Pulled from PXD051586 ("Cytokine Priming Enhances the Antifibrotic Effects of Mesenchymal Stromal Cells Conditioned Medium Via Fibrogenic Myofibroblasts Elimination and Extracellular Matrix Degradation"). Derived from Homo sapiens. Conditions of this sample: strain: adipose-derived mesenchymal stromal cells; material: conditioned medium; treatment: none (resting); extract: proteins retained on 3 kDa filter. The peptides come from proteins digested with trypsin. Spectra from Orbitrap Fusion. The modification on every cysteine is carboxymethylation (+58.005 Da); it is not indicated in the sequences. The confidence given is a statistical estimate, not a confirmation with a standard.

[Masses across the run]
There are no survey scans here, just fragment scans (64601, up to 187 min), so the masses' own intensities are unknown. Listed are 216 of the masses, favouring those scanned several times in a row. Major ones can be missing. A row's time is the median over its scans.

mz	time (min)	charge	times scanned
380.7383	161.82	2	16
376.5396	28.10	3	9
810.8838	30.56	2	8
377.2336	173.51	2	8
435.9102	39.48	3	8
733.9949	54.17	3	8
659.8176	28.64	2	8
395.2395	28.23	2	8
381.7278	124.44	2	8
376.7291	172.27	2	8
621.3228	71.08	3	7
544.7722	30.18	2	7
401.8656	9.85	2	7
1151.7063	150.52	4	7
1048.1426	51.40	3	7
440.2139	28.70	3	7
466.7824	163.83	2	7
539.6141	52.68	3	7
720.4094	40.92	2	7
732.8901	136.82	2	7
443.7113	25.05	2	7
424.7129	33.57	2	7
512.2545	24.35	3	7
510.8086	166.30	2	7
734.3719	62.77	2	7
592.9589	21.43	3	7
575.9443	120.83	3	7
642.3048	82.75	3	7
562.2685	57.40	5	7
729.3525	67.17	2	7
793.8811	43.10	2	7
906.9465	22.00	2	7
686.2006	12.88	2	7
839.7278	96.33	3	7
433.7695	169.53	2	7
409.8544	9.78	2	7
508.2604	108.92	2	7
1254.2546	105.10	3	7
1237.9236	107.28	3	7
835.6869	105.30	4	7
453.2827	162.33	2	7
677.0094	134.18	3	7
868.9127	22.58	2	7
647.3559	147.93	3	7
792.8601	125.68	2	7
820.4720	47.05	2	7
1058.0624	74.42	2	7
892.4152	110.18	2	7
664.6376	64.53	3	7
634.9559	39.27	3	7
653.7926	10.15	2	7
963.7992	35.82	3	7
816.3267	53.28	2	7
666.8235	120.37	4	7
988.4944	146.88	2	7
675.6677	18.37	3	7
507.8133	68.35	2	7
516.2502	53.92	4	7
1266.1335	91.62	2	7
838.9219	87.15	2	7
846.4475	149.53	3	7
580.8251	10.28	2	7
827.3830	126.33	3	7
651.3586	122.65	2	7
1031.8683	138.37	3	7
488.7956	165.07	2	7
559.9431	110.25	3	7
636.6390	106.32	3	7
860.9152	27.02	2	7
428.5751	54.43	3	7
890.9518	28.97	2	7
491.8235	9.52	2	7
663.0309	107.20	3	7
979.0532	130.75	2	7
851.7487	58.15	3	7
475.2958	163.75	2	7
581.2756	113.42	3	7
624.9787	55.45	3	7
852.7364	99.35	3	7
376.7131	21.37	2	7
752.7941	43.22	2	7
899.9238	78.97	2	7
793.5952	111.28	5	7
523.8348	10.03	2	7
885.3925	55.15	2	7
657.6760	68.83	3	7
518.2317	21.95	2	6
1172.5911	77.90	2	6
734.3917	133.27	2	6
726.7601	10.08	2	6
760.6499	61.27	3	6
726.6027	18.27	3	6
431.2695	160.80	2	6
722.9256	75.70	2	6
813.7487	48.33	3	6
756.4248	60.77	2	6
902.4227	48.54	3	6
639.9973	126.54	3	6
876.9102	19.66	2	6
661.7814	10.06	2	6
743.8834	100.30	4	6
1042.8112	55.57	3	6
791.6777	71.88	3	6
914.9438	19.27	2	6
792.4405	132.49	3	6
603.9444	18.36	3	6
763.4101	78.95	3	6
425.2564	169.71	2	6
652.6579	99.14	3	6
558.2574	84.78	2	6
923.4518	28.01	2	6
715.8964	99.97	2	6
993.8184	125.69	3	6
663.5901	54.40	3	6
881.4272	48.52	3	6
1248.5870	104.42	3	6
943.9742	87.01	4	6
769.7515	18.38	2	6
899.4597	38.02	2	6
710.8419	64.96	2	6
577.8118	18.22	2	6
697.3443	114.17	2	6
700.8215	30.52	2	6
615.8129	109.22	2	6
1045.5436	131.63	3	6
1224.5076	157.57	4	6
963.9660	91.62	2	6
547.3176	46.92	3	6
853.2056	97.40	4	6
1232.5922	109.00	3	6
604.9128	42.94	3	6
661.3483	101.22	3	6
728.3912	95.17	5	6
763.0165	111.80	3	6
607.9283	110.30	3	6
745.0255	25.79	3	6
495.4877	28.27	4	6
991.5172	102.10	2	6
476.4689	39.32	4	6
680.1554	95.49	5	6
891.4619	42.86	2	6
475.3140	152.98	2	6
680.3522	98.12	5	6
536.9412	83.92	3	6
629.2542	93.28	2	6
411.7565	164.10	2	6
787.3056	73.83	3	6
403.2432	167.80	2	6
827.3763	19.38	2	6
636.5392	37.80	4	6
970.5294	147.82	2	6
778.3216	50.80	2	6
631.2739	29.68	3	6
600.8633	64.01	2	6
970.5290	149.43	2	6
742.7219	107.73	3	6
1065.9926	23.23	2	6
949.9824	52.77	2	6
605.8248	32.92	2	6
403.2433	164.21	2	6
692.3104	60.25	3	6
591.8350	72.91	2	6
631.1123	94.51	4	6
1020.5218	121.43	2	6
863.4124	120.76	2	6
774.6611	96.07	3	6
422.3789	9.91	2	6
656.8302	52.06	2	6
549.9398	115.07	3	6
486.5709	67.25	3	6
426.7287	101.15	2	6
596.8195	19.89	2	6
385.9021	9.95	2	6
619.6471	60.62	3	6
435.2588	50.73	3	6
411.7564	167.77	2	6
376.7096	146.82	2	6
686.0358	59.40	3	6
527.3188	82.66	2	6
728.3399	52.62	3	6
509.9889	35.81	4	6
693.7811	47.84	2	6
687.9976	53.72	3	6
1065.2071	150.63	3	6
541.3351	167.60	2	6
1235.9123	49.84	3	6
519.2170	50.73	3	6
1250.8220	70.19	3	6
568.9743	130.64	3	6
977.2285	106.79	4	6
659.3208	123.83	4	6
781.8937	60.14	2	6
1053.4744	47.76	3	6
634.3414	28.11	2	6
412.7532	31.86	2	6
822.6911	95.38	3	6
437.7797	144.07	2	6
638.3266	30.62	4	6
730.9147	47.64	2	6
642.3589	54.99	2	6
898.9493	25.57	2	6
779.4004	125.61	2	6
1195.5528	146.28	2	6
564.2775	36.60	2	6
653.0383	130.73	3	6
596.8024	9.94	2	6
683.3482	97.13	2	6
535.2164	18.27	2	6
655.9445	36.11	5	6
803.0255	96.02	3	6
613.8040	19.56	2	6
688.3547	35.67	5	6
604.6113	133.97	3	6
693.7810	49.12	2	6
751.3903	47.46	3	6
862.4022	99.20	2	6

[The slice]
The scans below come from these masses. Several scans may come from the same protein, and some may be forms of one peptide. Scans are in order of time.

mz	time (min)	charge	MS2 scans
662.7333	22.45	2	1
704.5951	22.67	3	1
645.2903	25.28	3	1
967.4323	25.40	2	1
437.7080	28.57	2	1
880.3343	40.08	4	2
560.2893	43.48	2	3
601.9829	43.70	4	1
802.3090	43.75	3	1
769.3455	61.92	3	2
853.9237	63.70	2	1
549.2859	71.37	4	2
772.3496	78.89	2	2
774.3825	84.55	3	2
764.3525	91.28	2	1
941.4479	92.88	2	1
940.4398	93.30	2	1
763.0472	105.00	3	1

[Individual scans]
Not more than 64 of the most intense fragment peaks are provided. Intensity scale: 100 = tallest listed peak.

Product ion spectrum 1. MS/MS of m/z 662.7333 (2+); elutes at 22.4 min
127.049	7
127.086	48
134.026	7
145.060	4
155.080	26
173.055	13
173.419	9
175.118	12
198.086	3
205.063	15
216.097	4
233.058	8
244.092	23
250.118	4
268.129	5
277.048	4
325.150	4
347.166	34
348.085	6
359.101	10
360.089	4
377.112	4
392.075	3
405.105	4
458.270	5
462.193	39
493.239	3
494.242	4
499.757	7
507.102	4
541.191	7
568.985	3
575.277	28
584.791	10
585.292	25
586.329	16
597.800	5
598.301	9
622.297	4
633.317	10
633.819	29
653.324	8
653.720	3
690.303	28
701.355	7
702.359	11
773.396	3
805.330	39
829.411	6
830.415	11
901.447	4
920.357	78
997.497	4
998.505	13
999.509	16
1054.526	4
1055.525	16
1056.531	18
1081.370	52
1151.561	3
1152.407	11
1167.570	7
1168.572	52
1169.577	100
Fragment matches: a2 (145.060), b2 (173.055), y1 (175.118), a3 (216.097), b3 (244.092), y3 (347.166), int. DAC (348.085), a4 (377.112), int. CDD (392.075), b4 (405.105), y4 (462.193), int. CDDD (507.102), y9^2 (541.191), y5 (575.277), precursor-H2O^2 (653.720), y6 (690.303), y7 (805.330), y8 (920.357), y9 (1081.370), y10 (1152.407)
Leading candidate: GDACDDDIDGDR
Conf.: 99%

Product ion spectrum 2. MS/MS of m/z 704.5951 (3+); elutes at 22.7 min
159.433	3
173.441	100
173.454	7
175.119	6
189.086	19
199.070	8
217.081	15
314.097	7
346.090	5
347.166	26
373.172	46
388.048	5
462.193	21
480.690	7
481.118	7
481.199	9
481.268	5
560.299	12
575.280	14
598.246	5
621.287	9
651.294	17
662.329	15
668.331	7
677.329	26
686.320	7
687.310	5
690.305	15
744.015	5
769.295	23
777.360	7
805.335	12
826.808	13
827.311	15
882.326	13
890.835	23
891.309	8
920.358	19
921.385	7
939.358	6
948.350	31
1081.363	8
Compared with scan 1, the neutral mass is about 787.31 Da heavier. Recurring here: that scan's y1, y3, y4, y5, y6, y7, y8 and y9.
Fragment matches: y1 (175.119), a2 (189.086), b2-H2O (199.070), b2 (217.081), b3-H2O (314.097), int. DDD (346.090), y3 (347.166), y4 (462.193), b9^2 (480.690), y5 (575.280), y6 (690.305), y14^2 (769.295), y7 (805.335), y15^2 (826.808), y15^2 isotope (827.311), y16-NH3^2 (882.326), y16^2 (890.835), y8 (920.358), y17^2 (948.350), y9 (1081.363)
Leading candidate: DTDQDGRGDACDDDIDGDR
Conf.: 99%

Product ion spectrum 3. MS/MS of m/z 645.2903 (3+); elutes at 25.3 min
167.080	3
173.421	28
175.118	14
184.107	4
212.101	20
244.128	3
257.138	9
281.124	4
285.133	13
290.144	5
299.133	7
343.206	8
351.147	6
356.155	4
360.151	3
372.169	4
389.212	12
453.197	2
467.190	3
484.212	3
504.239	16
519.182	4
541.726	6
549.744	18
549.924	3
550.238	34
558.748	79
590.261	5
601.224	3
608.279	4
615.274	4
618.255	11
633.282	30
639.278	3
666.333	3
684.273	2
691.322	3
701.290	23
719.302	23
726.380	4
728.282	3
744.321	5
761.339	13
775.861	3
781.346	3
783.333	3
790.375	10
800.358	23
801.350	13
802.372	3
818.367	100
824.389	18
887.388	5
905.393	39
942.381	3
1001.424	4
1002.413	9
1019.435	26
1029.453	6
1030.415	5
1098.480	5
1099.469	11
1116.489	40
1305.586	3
Fragment matches: y1 (175.118), int. PN-CO (184.107), int. PN (212.101), b2 (244.128), int. PNS-H2O (281.124), y2 (290.144), int. PNS (299.133), b6-H2O^2 (351.147), int. PNSG (356.155), b6^2 (360.151), y6-H2O^2 (372.169), y3 (389.212), y8^2 (453.197), int. PNSGQ (484.212), y4 (504.239), b4 (519.182), b10-H2O^2 (549.744), b10-NH3^2 (550.238), b10^2 (558.748), a5 (590.261), b5-NH3 (601.224), y11^2 (608.279), y5-H2O (615.274), b5 (618.255), y5 (633.282), precursor-H2O^3 (639.278), b6-H2O (701.290), b6 (719.302), y6-NH3 (744.321), y6 (761.339), a7 (790.375), b7-H2O (800.358), b7-NH3 (801.350), b7 (818.367), y8-H2O (887.388), y8 (905.393), y9-H2O (1001.424), y9-NH3 (1002.413), y9 (1019.435), b9 (1029.453), b10-H2O (1098.480), b10-NH3 (1099.469), b10 (1116.489)
Leading candidate: KDNCVTVPNSGQEDVDR
Conf.: 99%

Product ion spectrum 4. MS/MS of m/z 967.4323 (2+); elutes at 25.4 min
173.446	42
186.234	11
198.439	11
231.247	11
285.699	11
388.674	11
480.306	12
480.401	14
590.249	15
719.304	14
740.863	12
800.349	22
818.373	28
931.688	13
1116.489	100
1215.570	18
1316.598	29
The same neutral mass as scan 3, in a different charge state and at about the same time. The peaks in common include that scan's b6, b7 and b10.
Fragment matches: b6 (719.304), b7-H2O (800.349), b7 (818.373), b10 (1116.489), y11 (1215.570), y12 (1316.598)
Leading candidate: KDNCVTVPNSGQEDVDR
Conf.: 90%

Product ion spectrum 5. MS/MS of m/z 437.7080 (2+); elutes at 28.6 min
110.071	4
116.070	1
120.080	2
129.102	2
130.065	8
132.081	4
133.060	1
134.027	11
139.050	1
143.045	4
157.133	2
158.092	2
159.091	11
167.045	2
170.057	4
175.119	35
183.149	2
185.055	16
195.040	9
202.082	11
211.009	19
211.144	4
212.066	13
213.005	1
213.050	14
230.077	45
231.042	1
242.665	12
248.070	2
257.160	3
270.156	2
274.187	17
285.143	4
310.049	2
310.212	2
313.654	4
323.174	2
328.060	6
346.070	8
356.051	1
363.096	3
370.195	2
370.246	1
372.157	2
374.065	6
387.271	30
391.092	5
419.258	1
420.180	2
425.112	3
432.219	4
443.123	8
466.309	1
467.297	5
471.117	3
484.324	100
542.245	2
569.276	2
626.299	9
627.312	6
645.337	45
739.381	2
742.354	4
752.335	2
Fragment matches: y1-NH3 (158.092), y1 (175.119), int. PL-CO (183.149), a2 (202.082), int. PL (211.144), b2-H2O (212.066), b2-NH3 (213.050), b2 (230.077), y4^2 (242.665), y2-NH3 (257.160), y2 (274.187), int. PLV (310.212), y5^2 (323.174), a3 (363.096), y3-NH3 (370.246), int. CPL (372.157), b3-NH3 (374.065), y3 (387.271), b3 (391.092), y4-H2O (466.309), y4-NH3 (467.297), b4-NH3 (471.117), y4 (484.324), y5 (645.337), y6-NH3 (742.354)
Leading candidate: DNCPLVR
Conf.: 99%

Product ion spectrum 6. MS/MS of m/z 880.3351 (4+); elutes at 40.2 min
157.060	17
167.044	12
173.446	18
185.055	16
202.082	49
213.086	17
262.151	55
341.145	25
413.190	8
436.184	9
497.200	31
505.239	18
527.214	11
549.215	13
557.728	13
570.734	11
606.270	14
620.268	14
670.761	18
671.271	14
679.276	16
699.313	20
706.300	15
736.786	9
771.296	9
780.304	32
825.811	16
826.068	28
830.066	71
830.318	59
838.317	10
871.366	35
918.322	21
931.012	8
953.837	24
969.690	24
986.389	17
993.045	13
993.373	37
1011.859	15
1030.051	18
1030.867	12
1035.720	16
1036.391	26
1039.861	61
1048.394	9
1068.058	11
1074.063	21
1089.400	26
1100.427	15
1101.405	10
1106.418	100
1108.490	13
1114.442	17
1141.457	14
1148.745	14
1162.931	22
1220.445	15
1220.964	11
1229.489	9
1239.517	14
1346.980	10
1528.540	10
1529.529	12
Fragment matches: b2-NH3 (185.055), b2 (202.082), int. PD (213.086), y2 (262.151), int. PDQ (341.145), y8^2 (436.184), y4 (505.239), y10-NH3^2 (549.215), y10^2 (557.728), y12-NH3^2 (670.761), b12^2 (671.271), y12^2 (679.276), y6 (699.313), y13^2 (736.786), y14-H2O^2 (771.296), y14^2 (780.304), y30^4 (830.066), y30^4 isotope (830.318), y8 (871.366), y16^2 (918.322), y25^3 (931.012), y17^2 (953.837), y9 (986.389), y27^3 (993.045), y27^3 isotope (993.373), y19-H2O^2 (1030.867), y28^3 (1035.720), y19^2 (1039.861), y29^3 (1074.063), y20^2 (1089.400), y30^3 (1106.418), y10 (1114.442), y21^2 (1162.931), y22^2 (1220.445), y11 (1229.489)
Leading candidate: SNPDQADVDHDFVGDACDSDQDQDGDGHQDSR
Conf.: 99%

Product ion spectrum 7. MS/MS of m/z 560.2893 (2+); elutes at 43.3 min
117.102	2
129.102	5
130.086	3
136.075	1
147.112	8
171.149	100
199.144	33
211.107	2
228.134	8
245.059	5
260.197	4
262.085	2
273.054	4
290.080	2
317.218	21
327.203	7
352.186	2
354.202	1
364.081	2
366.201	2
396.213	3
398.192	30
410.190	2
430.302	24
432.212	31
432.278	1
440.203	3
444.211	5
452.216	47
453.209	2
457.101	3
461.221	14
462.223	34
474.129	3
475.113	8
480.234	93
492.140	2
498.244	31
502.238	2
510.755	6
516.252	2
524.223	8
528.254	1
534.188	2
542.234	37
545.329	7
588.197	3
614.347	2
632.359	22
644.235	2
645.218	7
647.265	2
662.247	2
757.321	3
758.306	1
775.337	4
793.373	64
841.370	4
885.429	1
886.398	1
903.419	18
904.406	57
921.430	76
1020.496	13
Fragment matches: y1-H2O (129.102), y1-NH3 (130.086), y1 (147.112), a2 (171.149), b2 (199.144), int. VQ (228.134), y2 (260.197), int. QC-CO (262.085), int. QC (290.080), y3 (317.218), b3 (327.203), int. CSD (364.081), y4 (430.302), y8-H2O^2 (452.216), y8^2 (461.221), int. QCSD (492.140), y9-NH3^2 (502.238), y9^2 (510.755), y5 (545.329), y6-H2O (614.347), y6 (632.359), y7 (793.373), y8-H2O (903.419), y8-NH3 (904.406), y8 (921.430), y9 (1020.496)
Leading candidate: VVQCSDLGLK
Conf.: 99%

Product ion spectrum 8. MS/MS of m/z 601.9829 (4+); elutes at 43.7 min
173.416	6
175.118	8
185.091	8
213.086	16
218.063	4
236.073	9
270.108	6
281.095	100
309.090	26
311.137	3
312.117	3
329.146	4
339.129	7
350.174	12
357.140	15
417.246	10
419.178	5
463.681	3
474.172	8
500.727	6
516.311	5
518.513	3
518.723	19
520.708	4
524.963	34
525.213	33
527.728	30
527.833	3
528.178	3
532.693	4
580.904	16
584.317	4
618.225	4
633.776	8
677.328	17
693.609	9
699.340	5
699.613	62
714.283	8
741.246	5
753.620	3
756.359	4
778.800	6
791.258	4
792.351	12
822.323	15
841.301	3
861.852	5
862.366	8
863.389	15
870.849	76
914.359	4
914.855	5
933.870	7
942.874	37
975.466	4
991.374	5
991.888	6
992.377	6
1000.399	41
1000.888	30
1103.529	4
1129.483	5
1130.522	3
Fragment matches: y1 (175.118), int. SP (185.091), int. PD (213.086), int. PDG (270.108), a2 (281.095), b2 (309.090), int. GSPS (329.146), int. PDGS (357.140), y3 (417.246), y8^2 (500.727), y4 (516.311), y18^4 (524.963), y18^4 isotope (525.213), y14^3 (580.904), y10^2 (633.776), y5 (677.328), y18^3 (699.613), y11^2 (714.283), int. PSECHE (741.246), y12^2 (778.800), y6 (792.351), y13^2 (822.323), y14-H2O^2 (861.852), y7 (863.389), y14^2 (870.849), y15^2 (914.359), y15^2 isotope (914.855), y16-H2O^2 (933.870), y16^2 (942.874), y17-H2O^2 (991.374), y17-NH3^2 (991.888), y17^2 (1000.399), y9 (1129.483)
Leading candidate: FCPDGSPSECHEHADCVLER
Conf.: 99%

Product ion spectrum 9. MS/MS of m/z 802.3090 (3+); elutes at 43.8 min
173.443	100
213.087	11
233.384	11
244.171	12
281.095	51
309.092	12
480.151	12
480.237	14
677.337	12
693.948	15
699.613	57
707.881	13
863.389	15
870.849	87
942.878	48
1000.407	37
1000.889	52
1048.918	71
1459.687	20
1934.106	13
The same neutral mass as scan 8, in a different charge state and at about the same time. The peaks in common include scan 8's b2, y5, y7, y14^2, y16^2, y17^2 and y18^3.
Fragment matches: int. PD (213.087), a2 (281.095), b2 (309.092), y5 (677.337), y18^3 (699.613), y7 (863.389), y14^2 (870.849), y16^2 (942.878), y17^2 (1000.407), y18^2 (1048.918)
Leading candidate: FCPDGSPSECHEHADCVLER
Conf.: 90%

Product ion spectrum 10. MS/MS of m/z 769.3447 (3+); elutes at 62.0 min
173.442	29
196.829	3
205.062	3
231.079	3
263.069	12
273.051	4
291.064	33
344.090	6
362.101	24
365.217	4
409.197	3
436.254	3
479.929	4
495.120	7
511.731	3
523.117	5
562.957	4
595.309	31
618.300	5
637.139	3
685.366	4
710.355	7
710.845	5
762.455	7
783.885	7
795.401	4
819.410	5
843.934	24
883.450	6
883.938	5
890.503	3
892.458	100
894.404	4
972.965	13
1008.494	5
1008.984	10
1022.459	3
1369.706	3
Fragment matches: a2 (263.069), b2-H2O (273.051), b2 (291.064), b3-H2O (344.090), b3 (362.101), y3 (365.217), y4 (436.254), a4 (495.120), b4 (523.117), y14^2 (685.366), y8 (762.455), y16^2 (795.401), y17^2 (843.934), y18-H2O^2 (883.450), y18-NH3^2 (883.938), y9 (890.503), y18^2 (892.458), y19^2 (972.965), y20^2 (1008.494), y14 (1369.706)
Leading candidate: CEACPPGYSGPTHQGVGLAFAK
Conf.: 90%

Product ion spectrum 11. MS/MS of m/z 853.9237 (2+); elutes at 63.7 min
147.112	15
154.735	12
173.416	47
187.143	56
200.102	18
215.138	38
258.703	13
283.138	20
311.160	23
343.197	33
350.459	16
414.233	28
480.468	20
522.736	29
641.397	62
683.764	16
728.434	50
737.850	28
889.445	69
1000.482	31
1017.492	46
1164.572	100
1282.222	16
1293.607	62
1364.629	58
Fragment matches: y1 (147.112), a2 (187.143), int. QA (200.102), b2 (215.138), int. PGQ (283.138), b3 (343.197), b4 (414.233), y6 (641.397), y7 (728.434), y13-H2O^2 (737.850), y8 (889.445), y9-NH3 (1000.482), y9 (1017.492), y10 (1164.572), y11 (1293.607), y12 (1364.629)
Leading candidate: TIQAEFQCSPGQIVK
Conf.: 99%

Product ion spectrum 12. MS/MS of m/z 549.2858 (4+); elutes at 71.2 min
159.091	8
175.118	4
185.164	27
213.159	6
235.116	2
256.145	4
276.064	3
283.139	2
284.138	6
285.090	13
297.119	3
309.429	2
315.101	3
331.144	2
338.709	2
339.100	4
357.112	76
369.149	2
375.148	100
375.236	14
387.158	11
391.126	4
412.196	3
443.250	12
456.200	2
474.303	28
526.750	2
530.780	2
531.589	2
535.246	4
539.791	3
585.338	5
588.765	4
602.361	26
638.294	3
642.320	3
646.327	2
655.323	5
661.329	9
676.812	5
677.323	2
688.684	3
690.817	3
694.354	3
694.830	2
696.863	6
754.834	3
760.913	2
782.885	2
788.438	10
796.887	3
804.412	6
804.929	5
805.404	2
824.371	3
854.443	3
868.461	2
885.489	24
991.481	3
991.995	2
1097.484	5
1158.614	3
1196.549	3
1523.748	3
Fragment matches: none made
Leading candidate: unknown

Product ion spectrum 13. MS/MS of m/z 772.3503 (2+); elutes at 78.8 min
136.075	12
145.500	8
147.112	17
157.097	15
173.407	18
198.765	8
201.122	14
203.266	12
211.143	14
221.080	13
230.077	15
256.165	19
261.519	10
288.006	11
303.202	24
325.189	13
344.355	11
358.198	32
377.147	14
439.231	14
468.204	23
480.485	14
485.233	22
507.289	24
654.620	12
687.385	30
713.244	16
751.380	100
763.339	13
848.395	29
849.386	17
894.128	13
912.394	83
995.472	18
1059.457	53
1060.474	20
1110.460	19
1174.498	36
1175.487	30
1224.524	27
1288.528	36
Fragment matches: y1 (147.112), b2 (157.097), int. ND (230.077), b3 (256.165), y3 (303.202), int. NDF (377.147), b5-NH3 (468.204), b5 (485.233), y5 (507.289), y7-CH4SO (687.385), y7 (751.380), precursor-H2O^2 (763.339), y8-CH4SO (848.395), y8 (912.394), y9 (1059.457), y10 (1174.498), y11-CH4SO (1224.524), y11 (1288.528)
Leading candidate: VGVNDFCPM[+15.9949]GFGVK
Conf.: 99%

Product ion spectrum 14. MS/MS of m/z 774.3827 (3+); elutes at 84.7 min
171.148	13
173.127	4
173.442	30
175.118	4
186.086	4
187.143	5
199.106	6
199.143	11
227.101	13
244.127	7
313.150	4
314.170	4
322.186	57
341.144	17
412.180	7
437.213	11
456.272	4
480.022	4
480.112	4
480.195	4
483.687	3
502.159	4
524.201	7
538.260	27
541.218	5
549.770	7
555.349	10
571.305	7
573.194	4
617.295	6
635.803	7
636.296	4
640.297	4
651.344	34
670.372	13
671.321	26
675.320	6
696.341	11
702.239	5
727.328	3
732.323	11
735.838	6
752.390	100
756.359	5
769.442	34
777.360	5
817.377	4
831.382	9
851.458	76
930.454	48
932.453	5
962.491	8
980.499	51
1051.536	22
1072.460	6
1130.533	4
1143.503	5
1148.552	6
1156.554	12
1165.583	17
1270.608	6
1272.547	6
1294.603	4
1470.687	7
Fragment matches: a2 (171.148), y1 (175.118), int. NA (186.086), int. PE-CO (199.106), b2 (199.143), int. PE (227.101), int. DK (244.127), b3 (314.170), y2 (322.186), int. PEN (341.144), int. PENA (412.180), y3 (437.213), int. CPEN (502.159), y4 (538.260), b5 (555.349), b11^2 (635.803), y5 (651.344), b6 (670.372), b12^2 (671.321), y12^2 (696.341), b13-NH3^2 (727.328), b13^2 (735.838), y6 (752.390), b7 (769.442), y14-H2O^2 (817.377), y7 (851.458), b8 (930.454), y8-H2O (962.491), y8 (980.499), y9 (1051.536), y10-NH3 (1148.552), b10 (1156.554), y10 (1165.583), b13 (1470.687)
Leading candidate: VVDKIDVCPENAEVTLTDFR
Conf.: 99%

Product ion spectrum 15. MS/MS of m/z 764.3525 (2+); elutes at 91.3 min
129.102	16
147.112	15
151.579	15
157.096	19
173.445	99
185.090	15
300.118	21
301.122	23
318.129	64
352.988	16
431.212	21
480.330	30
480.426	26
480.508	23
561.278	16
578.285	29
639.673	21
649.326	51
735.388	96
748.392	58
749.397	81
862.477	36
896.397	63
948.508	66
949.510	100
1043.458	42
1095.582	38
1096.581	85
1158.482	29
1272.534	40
Relative to scan 13, the neutral mass is about 16.00 Da lighter. The peaks in common include scan 13's b2 and y1. Moved by the same mass: scan 13's y7 to 735.388, y8 to 896.397, y9 to 1043.458, y10 to 1158.482, y11 to 1272.534.
Fragment matches: a2 (129.102), y1 (147.112), b2 (157.096), y7 (735.388), y8 (896.397), y9 (1043.458), y10 (1158.482), y11 (1272.534)
Leading candidate: VGVNDFCPMGFGVK
Conf.: 99%

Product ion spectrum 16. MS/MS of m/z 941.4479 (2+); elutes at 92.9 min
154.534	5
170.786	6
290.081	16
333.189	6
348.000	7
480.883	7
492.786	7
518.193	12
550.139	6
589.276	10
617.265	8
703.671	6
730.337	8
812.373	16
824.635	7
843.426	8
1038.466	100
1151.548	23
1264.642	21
Fragment matches: b2 (290.081), b4 (518.193), b5 (617.265), b6 (730.337), y7 (812.373), b7 (843.426), y9 (1038.466), y10 (1151.548), y11 (1264.642)
Leading candidate: CQLDVLLPEPNCPAPR via the M+1 peak
Conf.: 90%

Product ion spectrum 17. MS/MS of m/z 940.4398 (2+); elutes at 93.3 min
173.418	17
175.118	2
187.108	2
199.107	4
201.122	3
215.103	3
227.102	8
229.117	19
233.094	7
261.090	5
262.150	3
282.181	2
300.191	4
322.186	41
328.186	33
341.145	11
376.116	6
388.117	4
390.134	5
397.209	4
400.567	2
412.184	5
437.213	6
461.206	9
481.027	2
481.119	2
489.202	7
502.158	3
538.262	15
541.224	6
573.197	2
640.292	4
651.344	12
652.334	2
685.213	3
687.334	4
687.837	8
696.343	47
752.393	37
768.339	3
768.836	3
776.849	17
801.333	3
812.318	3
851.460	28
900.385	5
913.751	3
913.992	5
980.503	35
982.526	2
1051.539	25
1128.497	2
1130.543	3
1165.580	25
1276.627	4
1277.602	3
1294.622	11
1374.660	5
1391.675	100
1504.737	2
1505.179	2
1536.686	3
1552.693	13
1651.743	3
Against scan 14, this peptide measures about 441.26 Da lighter. The peaks in common include scan 14's y4, y5, y6, y7, y8, y9, y10 and y12^2. Moved by the same mass: scan 14's b6 to 229.117 (b2 here), b7 to 328.186 (b3 here), b8 to 489.202 (b4 here).
Fragment matches: y1 (175.118), int. DV-CO (187.108), int. PE-CO (199.107), a2 (201.122), int. DV (215.103), int. PE (227.102), b2 (229.117), int. VC-CO (233.094), int. VC (261.090), a3 (300.191), y2 (322.186), b3 (328.186), int. PEN (341.145), int. DVC (376.116), int. CPE (388.117), int. PENA (412.184), y3 (437.213), a4 (461.206), b4 (489.202), int. CPEN (502.158), y4 (538.262), int. PENAE (541.224), int. PENAEV (640.292), y5 (651.344), y12-H2O^2 (687.334), y12^2 (696.343), y6 (752.393), y13-NH3^2 (768.339), y13-NH3^2 isotope (768.836), y13^2 (776.849), b7-NH3 (812.318), y7 (851.460), y8 (980.503), y9 (1051.539), y10 (1165.580), y11-NH3 (1277.602), y11 (1294.622), y12-NH3 (1374.660), y12 (1391.675), y13 (1552.693), y14 (1651.743)
Leading candidate: IDVCPENAEVTLTDFR
Conf.: 99%

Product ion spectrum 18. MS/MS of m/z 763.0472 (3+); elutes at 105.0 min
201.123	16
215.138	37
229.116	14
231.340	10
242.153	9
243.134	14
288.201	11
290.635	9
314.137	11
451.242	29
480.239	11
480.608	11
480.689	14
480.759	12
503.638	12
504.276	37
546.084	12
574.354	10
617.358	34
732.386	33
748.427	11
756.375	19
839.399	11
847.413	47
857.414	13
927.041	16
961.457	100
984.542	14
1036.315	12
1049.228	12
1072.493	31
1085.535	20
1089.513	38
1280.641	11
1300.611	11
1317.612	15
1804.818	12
Fragment matches: int. IS (201.123), a2 (215.138), int. LD (229.116), b2 (243.134), y2 (288.201), y4 (504.276), y5 (617.358), y6 (732.386), y7 (847.413), b8 (857.414), y8 (961.457), y9-NH3 (1072.493), b10 (1085.535), y9 (1089.513), y11-NH3 (1300.611), y11 (1317.612)
Leading candidate: EISPDTTLLDLQNN[+0.9840]DISELR
Conf.: 98%

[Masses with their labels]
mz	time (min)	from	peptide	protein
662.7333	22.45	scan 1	GDACDDDIDGDR	COMP
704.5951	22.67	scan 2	DTDQDGRGDACDDDIDGDR	COMP
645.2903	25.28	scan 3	KDNCVTVPNSGQEDVDR	COMP
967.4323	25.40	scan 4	KDNCVTVPNSGQEDVDR	COMP
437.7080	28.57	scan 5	DNCPLVR	COMP
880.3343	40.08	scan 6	SNPDQADVDHDFVGDACDSDQDQDGDGHQDSR	COMP
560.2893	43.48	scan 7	VVQCSDLGLK	BGN
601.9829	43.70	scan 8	FCPDGSPSECHEHADCVLER	COMP
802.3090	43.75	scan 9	FCPDGSPSECHEHADCVLER	COMP
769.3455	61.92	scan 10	CEACPPGYSGPTHQGVGLAFAK	COMP
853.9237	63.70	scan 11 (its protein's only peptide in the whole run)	TIQAEFQCSPGQIVK	CCN3 (rests on one peptide)
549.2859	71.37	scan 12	not assigned	-
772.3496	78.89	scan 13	VGVNDFCPM[+15.9949]GFGVK	BGN
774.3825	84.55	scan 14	VVDKIDVCPENAEVTLTDFR	COMP
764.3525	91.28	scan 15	VGVNDFCPMGFGVK	BGN
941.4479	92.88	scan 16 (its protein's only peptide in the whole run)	CQLDVLLPEPNCPAPR via the M+1 peak	CCN3 (rests on one peptide)
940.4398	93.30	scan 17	IDVCPENAEVTLTDFR	COMP (or a close relative)
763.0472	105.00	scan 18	EISPDTTLLDLQNN[+0.9840]DISELR	BGN

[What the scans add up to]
- Scans 1, 2, 3, 4, 5, 6, 8, 9, 10, 14 and 17: 9 peptides of Cartilage oligomeric matrix protein (COMP, P49747). These scans cover residues 151-172, 228-247, 289-305, 326-332, 361-379, 414-445 and 513-532 of its 757 residues. 1 of the peptides could also come from a close relative.
- Scans 7, 13, 15 and 18: 3 peptides of Biglycan (BGN, P21810). These scans cover residues 73-82, 87-106 and 315-328 of its 368 residues.
- Scans 11 and 16: 2 peptides of CCN family member 3 (CCN3, P48745). These scans cover residues 144-159 and 308-322 of its 357 residues.